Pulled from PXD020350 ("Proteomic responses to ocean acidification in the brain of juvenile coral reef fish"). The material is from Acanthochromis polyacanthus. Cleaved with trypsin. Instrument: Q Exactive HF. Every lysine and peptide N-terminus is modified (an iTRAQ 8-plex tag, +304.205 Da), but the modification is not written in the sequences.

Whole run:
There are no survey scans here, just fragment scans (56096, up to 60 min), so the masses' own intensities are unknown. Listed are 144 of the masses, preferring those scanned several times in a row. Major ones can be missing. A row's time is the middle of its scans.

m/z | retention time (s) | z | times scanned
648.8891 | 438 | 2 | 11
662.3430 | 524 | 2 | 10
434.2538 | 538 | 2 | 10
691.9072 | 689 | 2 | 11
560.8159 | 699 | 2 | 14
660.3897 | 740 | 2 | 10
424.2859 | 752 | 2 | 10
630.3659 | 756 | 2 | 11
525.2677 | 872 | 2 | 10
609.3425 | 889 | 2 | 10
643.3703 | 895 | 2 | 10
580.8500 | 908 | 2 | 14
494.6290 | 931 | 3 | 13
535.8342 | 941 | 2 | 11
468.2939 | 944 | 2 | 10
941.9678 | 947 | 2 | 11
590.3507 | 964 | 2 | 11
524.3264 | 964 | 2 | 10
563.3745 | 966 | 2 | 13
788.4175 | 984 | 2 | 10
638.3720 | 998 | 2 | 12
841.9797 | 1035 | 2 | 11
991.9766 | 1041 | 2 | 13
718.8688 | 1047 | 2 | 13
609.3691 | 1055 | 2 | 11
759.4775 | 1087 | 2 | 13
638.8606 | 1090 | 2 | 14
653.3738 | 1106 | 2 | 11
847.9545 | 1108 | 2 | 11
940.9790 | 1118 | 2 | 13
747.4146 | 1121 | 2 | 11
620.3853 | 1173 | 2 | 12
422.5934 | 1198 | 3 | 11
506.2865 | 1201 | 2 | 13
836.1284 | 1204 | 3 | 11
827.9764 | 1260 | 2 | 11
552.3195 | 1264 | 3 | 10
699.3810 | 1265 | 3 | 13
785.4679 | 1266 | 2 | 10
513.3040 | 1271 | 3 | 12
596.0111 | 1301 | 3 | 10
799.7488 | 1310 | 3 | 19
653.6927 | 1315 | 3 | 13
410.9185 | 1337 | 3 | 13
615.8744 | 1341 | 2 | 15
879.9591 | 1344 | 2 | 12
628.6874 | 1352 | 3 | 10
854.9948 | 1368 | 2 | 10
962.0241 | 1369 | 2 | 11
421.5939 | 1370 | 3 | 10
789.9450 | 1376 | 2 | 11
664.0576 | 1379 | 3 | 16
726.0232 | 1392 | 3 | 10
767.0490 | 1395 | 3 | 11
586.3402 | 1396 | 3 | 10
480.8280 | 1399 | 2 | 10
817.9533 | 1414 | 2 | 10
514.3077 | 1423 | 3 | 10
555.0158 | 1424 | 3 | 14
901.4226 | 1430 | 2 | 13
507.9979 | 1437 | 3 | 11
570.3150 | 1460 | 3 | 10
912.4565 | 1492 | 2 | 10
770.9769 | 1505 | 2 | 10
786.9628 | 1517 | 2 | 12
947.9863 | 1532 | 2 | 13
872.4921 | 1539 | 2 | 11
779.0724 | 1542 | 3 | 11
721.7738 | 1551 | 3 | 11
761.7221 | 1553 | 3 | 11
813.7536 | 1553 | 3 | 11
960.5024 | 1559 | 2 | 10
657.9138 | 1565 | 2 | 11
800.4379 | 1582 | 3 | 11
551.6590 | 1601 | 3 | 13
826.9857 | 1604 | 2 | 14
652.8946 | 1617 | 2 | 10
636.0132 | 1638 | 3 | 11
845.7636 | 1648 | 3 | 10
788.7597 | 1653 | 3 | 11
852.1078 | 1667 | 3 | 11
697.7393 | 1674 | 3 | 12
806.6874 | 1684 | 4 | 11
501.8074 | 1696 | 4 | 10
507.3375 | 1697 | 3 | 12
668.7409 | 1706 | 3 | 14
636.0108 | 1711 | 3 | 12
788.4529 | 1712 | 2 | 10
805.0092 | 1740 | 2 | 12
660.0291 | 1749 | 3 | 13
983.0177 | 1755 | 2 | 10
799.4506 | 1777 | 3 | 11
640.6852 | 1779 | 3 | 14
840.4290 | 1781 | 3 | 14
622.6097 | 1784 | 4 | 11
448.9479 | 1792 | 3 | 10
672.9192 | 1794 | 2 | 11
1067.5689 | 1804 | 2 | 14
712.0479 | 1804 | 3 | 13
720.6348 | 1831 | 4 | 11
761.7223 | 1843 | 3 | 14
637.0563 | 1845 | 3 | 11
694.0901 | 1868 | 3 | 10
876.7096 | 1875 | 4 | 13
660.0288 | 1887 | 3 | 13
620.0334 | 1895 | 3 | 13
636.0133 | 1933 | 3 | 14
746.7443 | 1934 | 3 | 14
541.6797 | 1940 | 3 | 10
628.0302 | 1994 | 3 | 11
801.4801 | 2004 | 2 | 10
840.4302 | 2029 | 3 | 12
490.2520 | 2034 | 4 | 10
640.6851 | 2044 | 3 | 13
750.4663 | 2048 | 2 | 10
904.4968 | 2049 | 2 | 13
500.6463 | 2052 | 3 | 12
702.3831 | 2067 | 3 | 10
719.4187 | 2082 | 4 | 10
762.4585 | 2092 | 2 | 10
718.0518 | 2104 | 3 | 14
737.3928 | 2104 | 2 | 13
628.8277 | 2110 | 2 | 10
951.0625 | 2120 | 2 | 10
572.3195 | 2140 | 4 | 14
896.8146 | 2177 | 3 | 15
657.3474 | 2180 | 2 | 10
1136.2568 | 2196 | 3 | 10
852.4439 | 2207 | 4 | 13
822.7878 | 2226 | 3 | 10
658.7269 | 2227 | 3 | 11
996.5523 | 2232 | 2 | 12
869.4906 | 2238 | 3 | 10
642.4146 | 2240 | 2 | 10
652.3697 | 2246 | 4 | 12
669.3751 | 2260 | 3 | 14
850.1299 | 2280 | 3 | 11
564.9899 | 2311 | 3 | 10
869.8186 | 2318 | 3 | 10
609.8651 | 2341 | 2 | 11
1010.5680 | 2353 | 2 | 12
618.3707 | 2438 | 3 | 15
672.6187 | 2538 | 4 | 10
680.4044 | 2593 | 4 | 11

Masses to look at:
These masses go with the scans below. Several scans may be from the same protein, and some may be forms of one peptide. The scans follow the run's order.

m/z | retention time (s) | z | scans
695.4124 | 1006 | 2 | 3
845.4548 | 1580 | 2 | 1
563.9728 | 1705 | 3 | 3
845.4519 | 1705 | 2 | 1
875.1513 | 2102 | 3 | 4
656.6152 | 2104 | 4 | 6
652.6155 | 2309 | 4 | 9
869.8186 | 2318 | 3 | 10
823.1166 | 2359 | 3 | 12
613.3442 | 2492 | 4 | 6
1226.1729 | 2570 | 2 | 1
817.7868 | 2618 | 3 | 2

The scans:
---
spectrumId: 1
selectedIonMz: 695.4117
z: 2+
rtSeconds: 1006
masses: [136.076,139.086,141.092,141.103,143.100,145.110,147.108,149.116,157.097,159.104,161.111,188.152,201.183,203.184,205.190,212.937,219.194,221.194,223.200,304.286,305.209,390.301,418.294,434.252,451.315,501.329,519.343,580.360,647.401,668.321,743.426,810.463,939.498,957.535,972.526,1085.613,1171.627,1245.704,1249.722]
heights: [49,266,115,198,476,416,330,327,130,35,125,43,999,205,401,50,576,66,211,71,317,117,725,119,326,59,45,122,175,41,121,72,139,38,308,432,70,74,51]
Peak assignments: -
Sequences that fit: unidentified

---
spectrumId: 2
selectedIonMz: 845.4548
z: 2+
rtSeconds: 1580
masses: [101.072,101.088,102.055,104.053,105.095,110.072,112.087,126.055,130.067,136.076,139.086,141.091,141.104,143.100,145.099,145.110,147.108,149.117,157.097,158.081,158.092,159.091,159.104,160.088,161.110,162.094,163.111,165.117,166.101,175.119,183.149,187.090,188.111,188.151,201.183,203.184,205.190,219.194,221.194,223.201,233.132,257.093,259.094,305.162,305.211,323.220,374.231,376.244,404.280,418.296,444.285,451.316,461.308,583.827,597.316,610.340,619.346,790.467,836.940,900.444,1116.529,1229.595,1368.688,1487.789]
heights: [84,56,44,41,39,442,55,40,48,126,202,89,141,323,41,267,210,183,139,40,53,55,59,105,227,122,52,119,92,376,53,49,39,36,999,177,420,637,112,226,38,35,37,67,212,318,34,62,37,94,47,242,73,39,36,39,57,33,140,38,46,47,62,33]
Peak assignments:
101.072 imm(Q)
102.055 imm(E)
104.053 imm(M)
112.087 imm(R-17)
158.092 y1-17
175.119 y1
305.162 y2-17
305.211 tag ion
461.308 b1
583.827 b7^2+
610.340 b8-18^2+
619.346 b8^2+
790.467 b4
836.940 precursor-17^2+
900.444 y7
1116.529 y9
1229.595 y10
Sequences that fit:
1. RISEQFTAMFR [90%]
Protein: Tubulin beta chain (A0A3Q1GG69)

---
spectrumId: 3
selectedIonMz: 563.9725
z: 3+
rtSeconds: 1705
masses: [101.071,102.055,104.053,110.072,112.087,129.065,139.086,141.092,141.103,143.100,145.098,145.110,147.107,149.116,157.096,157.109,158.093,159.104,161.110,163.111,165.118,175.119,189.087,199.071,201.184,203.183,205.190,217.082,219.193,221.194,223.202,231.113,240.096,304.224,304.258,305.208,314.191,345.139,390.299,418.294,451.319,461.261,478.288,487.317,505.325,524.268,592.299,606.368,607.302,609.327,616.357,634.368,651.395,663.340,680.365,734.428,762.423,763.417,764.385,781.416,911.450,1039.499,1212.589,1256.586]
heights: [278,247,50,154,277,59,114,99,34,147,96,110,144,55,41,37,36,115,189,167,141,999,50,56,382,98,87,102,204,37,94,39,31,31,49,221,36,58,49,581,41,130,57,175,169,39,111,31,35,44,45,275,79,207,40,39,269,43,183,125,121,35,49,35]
Peak assignments:
101.071 imm(Q)
102.055 imm(E)
104.053 imm(M)
112.087 imm(R-17)
157.109 y1-18
158.093 y1-17
175.119 y1
189.087 internal SE-28
199.071 internal SE-18
217.082 internal SE
314.191 y2-17
345.139 internal SEQ
390.299 a1
418.294 b1
461.261 y3-17
478.288 y3
487.317 b2-18
505.325 b2
592.299 y4-17
606.368 a3
609.327 y4
616.357 b3-18
634.368 b3
663.340 y5-17
680.365 y5
734.428 a4
762.423 b4
764.385 y6-17
781.416 y6
911.450 y7-17
1039.499 y8-17
Sequences that fit:
1. ISEQFTAMFRR [99%]
Protein: Tubulin beta chain (A0A3Q1GG69)

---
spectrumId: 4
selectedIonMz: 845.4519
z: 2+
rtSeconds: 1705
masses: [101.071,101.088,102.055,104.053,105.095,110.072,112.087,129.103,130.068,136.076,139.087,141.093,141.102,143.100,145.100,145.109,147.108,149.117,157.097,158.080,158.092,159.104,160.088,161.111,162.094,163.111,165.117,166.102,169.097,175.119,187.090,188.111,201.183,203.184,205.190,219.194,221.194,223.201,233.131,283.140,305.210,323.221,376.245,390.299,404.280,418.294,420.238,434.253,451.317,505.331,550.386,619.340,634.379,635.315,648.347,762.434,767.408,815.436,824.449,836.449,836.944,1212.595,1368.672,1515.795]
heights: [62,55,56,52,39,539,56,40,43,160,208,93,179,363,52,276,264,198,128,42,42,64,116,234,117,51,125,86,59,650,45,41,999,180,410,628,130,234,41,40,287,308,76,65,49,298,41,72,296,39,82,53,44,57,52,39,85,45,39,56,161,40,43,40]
The same neutral mass as scan 3, at another charge and at about the same time. Recurring here: that scan's b1, b2, b3, b4 and y1.
Peak assignments:
101.071 imm(Q)
102.055 imm(E)
104.053 imm(M)
112.087 imm(R-17)
158.092 y1-17
175.119 y1
390.299 a1
418.294 b1
505.331 b2
634.379 b3
762.434 b4
836.449 precursor-18^2+
836.944 precursor-17^2+
1515.795 b10
Sequences that fit:
1. ISEQFTAMFRR [98%]
Protein: Tubulin beta chain (A0A3Q1GG69)

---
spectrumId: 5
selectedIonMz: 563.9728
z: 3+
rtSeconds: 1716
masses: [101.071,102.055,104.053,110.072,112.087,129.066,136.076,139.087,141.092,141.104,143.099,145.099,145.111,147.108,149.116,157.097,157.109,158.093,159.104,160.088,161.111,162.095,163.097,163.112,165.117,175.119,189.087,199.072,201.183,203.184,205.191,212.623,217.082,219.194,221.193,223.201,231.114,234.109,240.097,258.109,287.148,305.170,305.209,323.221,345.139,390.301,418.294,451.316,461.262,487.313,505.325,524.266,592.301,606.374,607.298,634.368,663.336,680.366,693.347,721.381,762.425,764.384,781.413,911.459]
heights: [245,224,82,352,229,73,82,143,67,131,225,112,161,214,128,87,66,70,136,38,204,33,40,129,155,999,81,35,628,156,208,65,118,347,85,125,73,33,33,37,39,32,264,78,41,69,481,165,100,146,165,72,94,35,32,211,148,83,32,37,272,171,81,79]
Same precursor as scan 3 and at about the same time. Recurring here: that scan's b1, b2, b3, b4, y1, y5 and y6.
Peak assignments:
101.071 imm(Q)
102.055 imm(E)
104.053 imm(M)
112.087 imm(R-17)
157.109 y1-18
158.093 y1-17
175.119 y1
305.170 y4^2+
305.209 tag ion
345.139 internal SEQ
390.301 a1
418.294 b1
461.262 y3-17
487.313 b2-18
505.325 b2
592.301 y4-17
606.374 a3
634.368 b3
663.336 y5-17
680.366 y5
762.425 b4
764.384 y6-17
781.413 y6
911.459 y7-17
Sequences that fit:
1. ISEQFTAMFRR [99%]
Protein: Tubulin beta chain (A0A3Q1GG69)

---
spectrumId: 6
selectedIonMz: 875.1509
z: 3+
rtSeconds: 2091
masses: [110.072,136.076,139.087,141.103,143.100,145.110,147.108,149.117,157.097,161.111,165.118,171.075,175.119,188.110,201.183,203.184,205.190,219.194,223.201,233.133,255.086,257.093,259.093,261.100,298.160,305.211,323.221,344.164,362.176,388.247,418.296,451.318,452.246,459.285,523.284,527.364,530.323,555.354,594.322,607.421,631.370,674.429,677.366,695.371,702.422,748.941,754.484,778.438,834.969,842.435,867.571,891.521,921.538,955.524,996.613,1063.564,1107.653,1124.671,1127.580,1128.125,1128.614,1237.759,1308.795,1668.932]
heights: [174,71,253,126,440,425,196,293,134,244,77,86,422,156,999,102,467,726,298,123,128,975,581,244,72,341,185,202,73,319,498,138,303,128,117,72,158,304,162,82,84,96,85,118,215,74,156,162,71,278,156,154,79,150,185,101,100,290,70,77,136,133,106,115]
Peak assignments:
175.119 y1
305.211 tag ion
452.246 b1
459.285 b2-64
523.284 b2
530.323 b3-64
594.322 b3
607.421 y2
631.370 b4-64
677.366 b4-18
695.371 b4
748.941 y10^2+
754.484 y3
778.438 b5-64
834.969 y12^2+
842.435 b5
867.571 y4
891.521 b6-64
955.524 b6
996.613 y5
1107.653 y6-17
1124.671 y6
1127.580 b8
1237.759 y7
1308.795 y8
1668.932 y12
Sequences that fit:
1. M[Oxidation]AATFIGN[Deamidated]STAIQELFKR [98%]
Protein: Tubulin beta chain (A0A3Q1GG69)

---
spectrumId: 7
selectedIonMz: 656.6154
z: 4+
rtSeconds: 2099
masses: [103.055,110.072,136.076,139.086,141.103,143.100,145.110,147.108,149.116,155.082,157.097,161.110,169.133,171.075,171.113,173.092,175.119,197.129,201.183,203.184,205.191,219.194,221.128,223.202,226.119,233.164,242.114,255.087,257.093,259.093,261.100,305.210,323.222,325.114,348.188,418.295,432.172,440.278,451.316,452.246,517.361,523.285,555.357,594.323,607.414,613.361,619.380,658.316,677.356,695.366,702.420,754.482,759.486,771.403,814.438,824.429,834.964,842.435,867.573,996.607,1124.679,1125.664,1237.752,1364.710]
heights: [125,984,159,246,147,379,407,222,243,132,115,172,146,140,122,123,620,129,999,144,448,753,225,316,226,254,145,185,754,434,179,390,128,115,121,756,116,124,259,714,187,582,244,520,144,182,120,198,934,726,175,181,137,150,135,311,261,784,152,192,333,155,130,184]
Same neutral mass as scan 6, in a different charge state and at about the same time. Shared peaks include that scan's y1, y2, y3, y4, y5, y6, y7 and y12^2+.
Peak assignments:
175.119 y1
305.210 tag ion
452.246 b1
523.285 b2
594.323 b3
607.414 y2
619.380 y7^2+
677.356 b4-18
695.366 b4
754.482 y3
814.438 a5
824.429 b5-18
834.964 y12^2+
842.435 b5
867.573 y4
996.607 y5
1124.679 y6
1237.752 y7
Sequences that fit:
1. M[Oxidation]AATFIGN[Deamidated]STAIQELFKR [90%]
Protein: Tubulin beta chain (A0A3Q1GG69)

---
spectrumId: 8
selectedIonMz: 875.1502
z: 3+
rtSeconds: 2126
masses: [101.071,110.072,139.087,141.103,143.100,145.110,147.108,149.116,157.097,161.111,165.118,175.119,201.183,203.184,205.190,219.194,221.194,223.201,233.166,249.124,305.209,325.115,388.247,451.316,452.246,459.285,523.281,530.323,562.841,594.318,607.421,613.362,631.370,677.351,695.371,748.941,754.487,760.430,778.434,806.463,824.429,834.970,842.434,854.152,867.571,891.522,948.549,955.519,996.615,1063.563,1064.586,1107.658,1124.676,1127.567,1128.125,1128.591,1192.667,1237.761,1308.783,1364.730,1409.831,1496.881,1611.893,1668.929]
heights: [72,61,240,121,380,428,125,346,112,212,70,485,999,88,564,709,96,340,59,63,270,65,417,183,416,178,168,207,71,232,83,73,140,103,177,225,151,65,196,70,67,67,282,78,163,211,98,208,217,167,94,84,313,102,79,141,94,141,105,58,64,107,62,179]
The same precursor as scan 6. Shared peaks include that scan's y4, y5, y6, y7, y8, y10^2+, y12 and y12^2+.
Peak assignments:
101.071 imm(Q)
175.119 y1
452.246 b1
459.285 b2-64
523.281 b2
530.323 b3-64
562.841 y6^2+
594.318 b3
607.421 y2
631.370 b4-64
677.351 b4-18
695.371 b4
748.941 y10^2+
754.487 y3
806.463 y11^2+
824.429 b5-18
834.970 y12^2+
842.434 b5
867.571 y4
891.522 y13^2+
948.549 b7-64
955.519 b6
996.615 y5
1107.658 y6-17
1124.676 y6
1127.567 b8
1237.761 y7
1308.783 y8
1409.831 y9
1496.881 y10
1611.893 y11
1668.929 y12
Sequences that fit:
1. M[Oxidation]AATFIGN[Deamidated]STAIQELFKR [99%]
Protein: Tubulin beta chain (A0A3Q1GG69)

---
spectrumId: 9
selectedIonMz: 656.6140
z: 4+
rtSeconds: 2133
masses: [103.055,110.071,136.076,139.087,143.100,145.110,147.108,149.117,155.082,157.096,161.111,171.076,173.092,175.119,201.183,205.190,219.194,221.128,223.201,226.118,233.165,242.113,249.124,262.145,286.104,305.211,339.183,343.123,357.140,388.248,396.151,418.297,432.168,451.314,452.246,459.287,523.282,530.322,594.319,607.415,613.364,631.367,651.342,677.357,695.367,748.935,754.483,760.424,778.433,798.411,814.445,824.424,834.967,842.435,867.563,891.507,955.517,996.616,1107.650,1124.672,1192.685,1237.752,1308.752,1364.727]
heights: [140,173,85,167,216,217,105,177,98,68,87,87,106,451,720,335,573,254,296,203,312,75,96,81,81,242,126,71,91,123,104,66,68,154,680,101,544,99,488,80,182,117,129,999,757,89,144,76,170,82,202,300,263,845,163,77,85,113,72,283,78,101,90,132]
Same neutral mass as scan 8, in a different charge state and at about the same time. The peaks in common include that scan's y3, y4, y5, y6, y7, y10^2+, y12^2+ and y13^2+.
Peak assignments:
155.082 internal AT-18
173.092 internal AT
175.119 y1
221.128 internal TF-28
249.124 internal TF
305.211 tag ion
452.246 b1
459.287 b2-64
523.282 b2
530.322 b3-64
594.319 b3
607.415 y2
631.367 b4-64
677.357 b4-18
695.367 b4
748.935 y10^2+
754.483 y3
778.433 b5-64
814.445 a5
824.424 b5-18
834.967 y12^2+
842.435 b5
867.563 y4
891.507 y13^2+
955.517 b6
996.616 y5
1107.650 y6-17
1124.672 y6
1237.752 y7
Sequences that fit:
1. M[Oxidation]AATFIGN[Deamidated]STAIQELFKR [95%]
Protein: Tubulin beta chain (A0A3Q1GG69)

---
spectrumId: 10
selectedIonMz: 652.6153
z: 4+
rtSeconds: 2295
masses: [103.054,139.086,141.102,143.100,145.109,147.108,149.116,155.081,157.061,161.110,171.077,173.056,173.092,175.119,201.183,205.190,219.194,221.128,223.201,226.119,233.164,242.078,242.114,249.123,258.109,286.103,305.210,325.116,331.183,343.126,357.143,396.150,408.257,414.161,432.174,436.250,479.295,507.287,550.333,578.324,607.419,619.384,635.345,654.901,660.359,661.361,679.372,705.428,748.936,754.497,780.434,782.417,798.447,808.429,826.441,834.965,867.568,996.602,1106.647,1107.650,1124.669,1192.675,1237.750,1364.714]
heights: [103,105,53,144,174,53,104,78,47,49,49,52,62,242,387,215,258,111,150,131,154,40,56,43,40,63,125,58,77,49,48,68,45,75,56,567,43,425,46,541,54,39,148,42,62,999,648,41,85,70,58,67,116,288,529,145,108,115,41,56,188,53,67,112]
Against scan 9, this peptide measures about 15.99 Da lighter. Shared peaks include scan 9's y2, y3, y4, y5, y6, y7, y10^2+ and y12^2+. Moved by the same mass: scan 9's b1 to 436.250, b2 to 507.287, b3 to 578.324, b4 to 679.372, b5 to 826.441.
Peak assignments:
155.081 internal AT-18
173.056 internal GN[Deamidated]
173.092 internal AT
175.119 y1
221.128 internal TF-28
249.123 internal TF
258.109 internal QE
305.210 tag ion
408.257 a1
436.250 b1
479.295 a2
507.287 b2
550.333 a3
578.324 b3
607.419 y2
619.384 y7^2+
654.901 y8^2+
661.361 b4-18
679.372 b4
705.428 y9^2+
748.936 y10^2+
754.497 y3
798.447 a5
808.429 b5-18
826.441 b5
834.965 y12^2+
867.568 y4
996.602 y5
1106.647 y6-18
1107.650 y6-17
1124.669 y6
1237.750 y7
Sequences that fit:
1. MAATFIGN[Deamidated]STAIQELFKR [95%]
Protein: Tubulin beta chain (A0A3Q1GG69)

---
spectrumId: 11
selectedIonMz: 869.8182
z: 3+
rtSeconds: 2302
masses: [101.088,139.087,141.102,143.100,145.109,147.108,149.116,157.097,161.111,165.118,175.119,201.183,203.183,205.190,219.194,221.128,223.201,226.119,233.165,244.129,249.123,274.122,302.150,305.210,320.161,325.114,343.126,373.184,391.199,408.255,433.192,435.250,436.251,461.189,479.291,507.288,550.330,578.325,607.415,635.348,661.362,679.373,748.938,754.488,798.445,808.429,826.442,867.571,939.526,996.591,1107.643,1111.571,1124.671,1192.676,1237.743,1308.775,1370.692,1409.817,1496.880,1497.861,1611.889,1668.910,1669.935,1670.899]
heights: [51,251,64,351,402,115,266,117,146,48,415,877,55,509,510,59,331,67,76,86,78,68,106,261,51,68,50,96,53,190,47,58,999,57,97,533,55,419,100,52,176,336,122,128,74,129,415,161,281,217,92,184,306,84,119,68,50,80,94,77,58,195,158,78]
The same neutral mass as scan 10, at another charge and at about the same time. Recurring here: scan 10's b5, y1, y2, y3, y4, y6, y7 and y10^2+.
Peak assignments:
175.119 y1
221.128 internal TF-28
226.119 internal AAT-18
244.129 internal AAT
249.123 internal TF
302.150 internal ATF-18
305.210 tag ion
320.161 internal ATF
391.199 internal AATF
408.255 a1
436.251 b1
479.291 a2
507.288 b2
550.330 a3
578.325 b3
607.415 y2
661.362 b4-18
679.373 b4
748.938 y10^2+
754.488 y3
798.445 a5
808.429 b5-18
826.442 b5
867.571 y4
939.526 b6
1107.643 y6-17
1111.571 b8
1124.671 y6
1237.743 y7
1308.775 y8
1370.692 b11
1409.817 y9
1496.880 y10
1611.889 y11
1668.910 y12
Sequences that fit:
1. MAATFIGN[Deamidated]STAIQELFKR [99%]
Protein: Tubulin beta chain (A0A3Q1GG69)

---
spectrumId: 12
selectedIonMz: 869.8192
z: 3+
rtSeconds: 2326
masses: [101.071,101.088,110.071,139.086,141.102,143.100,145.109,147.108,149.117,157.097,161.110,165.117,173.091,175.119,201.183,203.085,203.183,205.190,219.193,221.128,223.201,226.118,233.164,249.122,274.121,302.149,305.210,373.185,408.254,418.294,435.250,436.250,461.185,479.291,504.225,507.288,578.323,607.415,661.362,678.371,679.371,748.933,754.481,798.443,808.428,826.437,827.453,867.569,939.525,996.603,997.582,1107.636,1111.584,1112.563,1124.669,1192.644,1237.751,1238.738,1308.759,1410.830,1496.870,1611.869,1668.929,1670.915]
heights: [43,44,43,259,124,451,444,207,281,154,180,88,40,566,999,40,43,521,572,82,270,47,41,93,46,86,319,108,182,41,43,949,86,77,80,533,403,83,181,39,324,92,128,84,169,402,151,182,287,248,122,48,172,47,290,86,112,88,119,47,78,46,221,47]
The same precursor as scan 11 and at about the same time. The peaks in common include scan 11's y2, y3, y4, y6, y7, y10, y10^2+ and y12.
Peak assignments:
101.071 imm(Q)
173.091 internal AT
175.119 y1
221.128 internal TF-28
249.122 internal TF
305.210 tag ion
408.254 a1
436.250 b1
479.291 a2
507.288 b2
578.323 b3
607.415 y2
661.362 b4-18
679.371 b4
748.933 y10^2+
754.481 y3
798.443 a5
808.428 b5-18
826.437 b5
867.569 y4
939.525 b6
996.603 y5
1107.636 y6-17
1111.584 b8
1124.669 y6
1237.751 y7
1496.870 y10
1668.929 y12
Sequences that fit:
1. MAATFIGN[Deamidated]STAIQELFKR [98%]
Protein: Tubulin beta chain (A0A3Q1GG69)

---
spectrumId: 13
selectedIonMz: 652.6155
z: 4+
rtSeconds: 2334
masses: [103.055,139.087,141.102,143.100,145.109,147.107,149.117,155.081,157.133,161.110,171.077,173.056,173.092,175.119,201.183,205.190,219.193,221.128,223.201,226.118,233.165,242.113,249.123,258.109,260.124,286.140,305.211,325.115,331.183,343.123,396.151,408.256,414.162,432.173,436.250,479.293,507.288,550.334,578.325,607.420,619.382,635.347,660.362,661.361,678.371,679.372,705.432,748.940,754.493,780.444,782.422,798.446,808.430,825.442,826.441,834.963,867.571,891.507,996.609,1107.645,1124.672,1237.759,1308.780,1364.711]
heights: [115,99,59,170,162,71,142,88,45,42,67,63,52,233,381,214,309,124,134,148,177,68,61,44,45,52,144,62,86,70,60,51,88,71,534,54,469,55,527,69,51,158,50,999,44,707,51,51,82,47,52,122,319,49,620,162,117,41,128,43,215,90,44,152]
The same neutral mass as scan 11, at another charge. Shared peaks include that scan's y1, y2, y3, y4, y6, y7, y8 and y10^2+.
Peak assignments:
155.081 internal AT-18
173.056 internal GN[Deamidated]
173.092 internal AT
175.119 y1
221.128 internal TF-28
242.113 internal STA-18
249.123 internal TF
258.109 internal QE
260.124 internal STA
286.140 internal IGN[Deamidated]
305.211 tag ion
408.256 a1
436.250 b1
479.293 a2
507.288 b2
550.334 a3
578.325 b3
607.420 y2
619.382 y7^2+
661.361 b4-18
679.372 b4
705.432 y9^2+
748.940 y10^2+
754.493 y3
798.446 a5
808.430 b5-18
826.441 b5
834.963 y12^2+
867.571 y4
891.507 y13^2+
996.609 y5
1107.645 y6-17
1124.672 y6
1237.759 y7
1308.780 y8
Sequences that fit:
1. MAATFIGN[Deamidated]STAIQELFKR [98%]
Protein: Tubulin beta chain (A0A3Q1GG69)

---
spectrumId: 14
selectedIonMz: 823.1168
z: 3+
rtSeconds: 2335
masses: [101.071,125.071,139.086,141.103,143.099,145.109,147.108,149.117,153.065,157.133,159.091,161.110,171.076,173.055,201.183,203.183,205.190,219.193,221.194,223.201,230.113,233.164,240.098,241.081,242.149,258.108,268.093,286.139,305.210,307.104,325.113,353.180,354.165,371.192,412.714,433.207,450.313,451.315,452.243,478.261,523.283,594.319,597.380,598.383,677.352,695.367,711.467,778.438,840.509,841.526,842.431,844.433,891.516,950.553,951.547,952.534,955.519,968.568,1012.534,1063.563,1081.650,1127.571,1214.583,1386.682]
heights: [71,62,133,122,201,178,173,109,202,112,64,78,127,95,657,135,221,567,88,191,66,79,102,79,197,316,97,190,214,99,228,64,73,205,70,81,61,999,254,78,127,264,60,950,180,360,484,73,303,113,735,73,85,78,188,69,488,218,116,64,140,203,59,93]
Against scan 9, the neutral mass is about 156.10 Da lighter. Shared peaks include that scan's b1, b2, b3, b4, b5 and b6. Shifted by that mass: scan 9's y2 to 451.315 (y1 here), y3 to 598.383 (y2 here), y4 to 711.467 (y3 here), y5 to 840.509 (y4 here), y6 to 968.568 (y5 here).
Peak assignments:
101.071 imm(Q)
173.055 internal GN[Deamidated]
230.113 internal QE-28
240.098 internal QE-18
242.149 internal IQ
258.108 internal QE
286.139 internal IGN[Deamidated]
305.210 tag ion
353.180 internal IQE-18
371.192 internal IQE
433.207 internal FIGN[Deamidated]
451.315 y1
452.243 b1
523.283 b2
594.319 b3
598.383 y2
677.352 b4-18
695.367 b4
711.467 y3
778.438 b5-64
840.509 y4
842.431 b5
891.516 b6-64
950.553 y5-18
951.547 y5-17
955.519 b6
968.568 y5
1012.534 b7
1063.563 b8-64
1081.650 y6
1127.571 b8
1386.682 b11
Sequences that fit:
1. M[Oxidation]AATFIGN[Deamidated]STAIQELFK [98%]
Protein: Tubulin beta chain (A0A3Q1GG69)

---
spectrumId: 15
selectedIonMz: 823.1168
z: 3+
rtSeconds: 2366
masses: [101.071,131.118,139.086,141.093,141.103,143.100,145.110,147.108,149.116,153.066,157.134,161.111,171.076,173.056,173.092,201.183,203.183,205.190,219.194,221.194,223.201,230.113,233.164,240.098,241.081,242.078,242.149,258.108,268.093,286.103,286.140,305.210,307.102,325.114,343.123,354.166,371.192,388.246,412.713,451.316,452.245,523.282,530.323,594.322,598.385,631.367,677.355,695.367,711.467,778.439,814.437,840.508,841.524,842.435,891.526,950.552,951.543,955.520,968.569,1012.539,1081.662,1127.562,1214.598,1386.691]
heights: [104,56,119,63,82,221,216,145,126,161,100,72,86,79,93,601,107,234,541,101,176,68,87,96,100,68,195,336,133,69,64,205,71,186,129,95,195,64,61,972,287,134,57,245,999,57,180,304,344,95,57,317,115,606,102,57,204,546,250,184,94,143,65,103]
Same precursor as scan 14. Shared peaks include scan 14's b8, b11, y1, y2, y3, y4, y5 and y6.
Peak assignments:
101.071 imm(Q)
173.056 internal GN[Deamidated]
173.092 internal AT
230.113 internal QE-28
240.098 internal QE-18
242.149 internal IQ
258.108 internal QE
286.140 internal IGN[Deamidated]
305.210 tag ion
371.192 internal IQE
451.316 y1
452.245 b1
523.282 b2
530.323 b3-64
594.322 b3
598.385 y2
631.367 b4-64
677.355 b4-18
695.367 b4
711.467 y3
778.439 b5-64
814.437 a5
840.508 y4
842.435 b5
891.526 b6-64
950.552 y5-18
951.543 y5-17
955.520 b6
968.569 y5
1012.539 b7
1081.662 y6
1127.562 b8
1214.598 b9
1386.691 b11
Sequences that fit:
1. M[Oxidation]AATFIGN[Deamidated]STAIQELFK [99%]
Protein: Tubulin beta chain (A0A3Q1GG69)

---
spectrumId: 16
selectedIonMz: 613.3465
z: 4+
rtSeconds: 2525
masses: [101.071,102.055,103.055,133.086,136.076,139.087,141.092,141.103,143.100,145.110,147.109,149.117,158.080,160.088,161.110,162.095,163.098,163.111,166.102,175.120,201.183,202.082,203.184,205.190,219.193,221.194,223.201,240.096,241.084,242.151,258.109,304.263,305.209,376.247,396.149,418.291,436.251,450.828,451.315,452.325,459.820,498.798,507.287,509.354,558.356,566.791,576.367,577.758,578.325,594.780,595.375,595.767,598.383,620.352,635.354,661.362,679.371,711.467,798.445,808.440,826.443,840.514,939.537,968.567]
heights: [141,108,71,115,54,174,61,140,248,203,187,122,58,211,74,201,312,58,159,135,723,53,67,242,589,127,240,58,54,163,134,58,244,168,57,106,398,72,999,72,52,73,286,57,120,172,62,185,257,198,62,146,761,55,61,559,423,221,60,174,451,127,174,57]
Against scan 14, the neutral mass is about 16.97 Da lighter. The peaks in common include that scan's y1, y2, y3, y4 and y5.
Peak assignments:
101.071 imm(Q)
102.055 imm(E)
305.209 tag ion
436.251 b1
451.315 y1
507.287 b2
578.325 b3
598.383 y2
661.362 b4-18
679.371 b4
711.467 y3
798.445 a5
826.443 b5
840.514 y4
968.567 y5
Sequences that fit:
1. MAATFIGNSTAIQELFK [99%]
Protein: Tubulin beta chain (A0A3Q1GG69)

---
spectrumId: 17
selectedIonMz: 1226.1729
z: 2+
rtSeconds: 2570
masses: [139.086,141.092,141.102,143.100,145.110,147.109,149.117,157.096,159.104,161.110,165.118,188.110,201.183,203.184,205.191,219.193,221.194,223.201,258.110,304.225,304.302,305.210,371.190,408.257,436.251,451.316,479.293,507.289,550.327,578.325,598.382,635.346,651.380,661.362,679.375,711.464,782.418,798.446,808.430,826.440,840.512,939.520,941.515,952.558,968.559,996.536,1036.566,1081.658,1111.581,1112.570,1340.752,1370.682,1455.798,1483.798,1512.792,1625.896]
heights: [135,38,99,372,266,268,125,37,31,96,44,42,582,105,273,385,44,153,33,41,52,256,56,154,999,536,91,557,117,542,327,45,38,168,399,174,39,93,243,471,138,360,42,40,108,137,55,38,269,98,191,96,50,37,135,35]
Against scan 16, the neutral mass is about 0.97 Da heavier. Recurring here: that scan's b3, b4, b5, y1, y2, y3, y4 and y5.
Peak assignments:
258.110 internal QE
305.210 tag ion
371.190 internal IQE
408.257 a1
436.251 b1
451.316 y1
479.293 a2
507.289 b2
550.327 a3
578.325 b3
598.382 y2
651.380 a4
661.362 b4-18
679.375 b4
711.464 y3
798.446 a5
808.430 b5-18
826.440 b5
840.512 y4
939.520 b6
968.559 y5
996.536 b7
1081.658 y6
1111.581 b8
1340.752 y9
1370.682 b11
1455.798 y10
1483.798 b12
1512.792 y11
1625.896 y12
Sequences that fit:
1. MAATFIGN[Deamidated]STAIQELFK [99%]
Protein: Tubulin beta chain (A0A3Q1GG69)

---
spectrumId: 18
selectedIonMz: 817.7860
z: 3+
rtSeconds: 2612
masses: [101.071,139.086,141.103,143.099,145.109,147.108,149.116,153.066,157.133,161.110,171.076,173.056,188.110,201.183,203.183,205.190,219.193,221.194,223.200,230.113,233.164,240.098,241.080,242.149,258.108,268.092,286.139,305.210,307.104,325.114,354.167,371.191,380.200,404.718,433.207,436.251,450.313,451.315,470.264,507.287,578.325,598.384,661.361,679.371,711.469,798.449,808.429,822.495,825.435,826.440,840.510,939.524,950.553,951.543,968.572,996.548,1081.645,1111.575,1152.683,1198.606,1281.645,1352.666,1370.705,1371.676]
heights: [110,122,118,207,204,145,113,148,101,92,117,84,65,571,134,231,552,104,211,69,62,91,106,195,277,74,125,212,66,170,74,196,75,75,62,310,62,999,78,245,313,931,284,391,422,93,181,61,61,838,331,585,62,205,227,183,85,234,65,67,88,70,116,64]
Same neutral mass as scan 17, in a different charge state. The peaks in common include that scan's b8, b11, y1, y2, y3, y4, y5 and y6.
Peak assignments:
101.071 imm(Q)
173.056 internal GN[Deamidated]
230.113 internal QE-28
240.098 internal QE-18
242.149 internal IQ
258.108 internal QE
286.139 internal IGN[Deamidated]
305.210 tag ion
371.191 internal IQE
433.207 internal FIGN[Deamidated]
436.251 b1
451.315 y1
507.287 b2
578.325 b3
598.384 y2
661.361 b4-18
679.371 b4
711.469 y3
798.449 a5
808.429 b5-18
822.495 y4-18
826.440 b5
840.510 y4
939.524 b6
950.553 y5-18
951.543 y5-17
968.572 y5
996.548 b7
1081.645 y6
1111.575 b8
1152.683 y7
1198.606 b9
1281.645 b10-18
1352.666 b11-18
1370.705 b11
Sequences that fit:
1. MAATFIGN[Deamidated]STAIQELFK [99%]
Protein: Tubulin beta chain (A0A3Q1GG69)

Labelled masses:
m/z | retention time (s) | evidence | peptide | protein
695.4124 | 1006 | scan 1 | no label | -
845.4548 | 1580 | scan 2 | RISEQFTAMFR | Tubulin beta chain (A0A3Q1GG69)
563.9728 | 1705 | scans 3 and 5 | ISEQFTAMFRR | Tubulin beta chain (A0A3Q1GG69)
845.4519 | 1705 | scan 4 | ISEQFTAMFRR | Tubulin beta chain (A0A3Q1GG69)
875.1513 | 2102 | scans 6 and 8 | M[Oxidation]AATFIGN[Deamidated]STAIQELFKR | Tubulin beta chain (A0A3Q1GG69)
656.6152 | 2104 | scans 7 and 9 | M[Oxidation]AATFIGN[Deamidated]STAIQELFKR | Tubulin beta chain (A0A3Q1GG69)
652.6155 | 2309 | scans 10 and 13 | MAATFIGN[Deamidated]STAIQELFKR | Tubulin beta chain (A0A3Q1GG69)
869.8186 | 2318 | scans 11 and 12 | MAATFIGN[Deamidated]STAIQELFKR | Tubulin beta chain (A0A3Q1GG69)
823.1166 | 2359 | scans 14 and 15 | M[Oxidation]AATFIGN[Deamidated]STAIQELFK | Tubulin beta chain (A0A3Q1GG69)
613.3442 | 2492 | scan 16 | MAATFIGNSTAIQELFK | Tubulin beta chain (A0A3Q1GG69)
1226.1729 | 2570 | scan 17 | MAATFIGN[Deamidated]STAIQELFK | Tubulin beta chain (A0A3Q1GG69)
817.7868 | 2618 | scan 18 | MAATFIGN[Deamidated]STAIQELFK | Tubulin beta chain (A0A3Q1GG69)

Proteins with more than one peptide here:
- Scans 2, 3, 4, 5, 6, 7, 8, 9, 10, 11, 12, 13, 14, 15, 16, 17 and 18: 4 peptides of Tubulin beta chain (A0A3Q1GG69). These scans cover residues 363-391 of its 445 residues.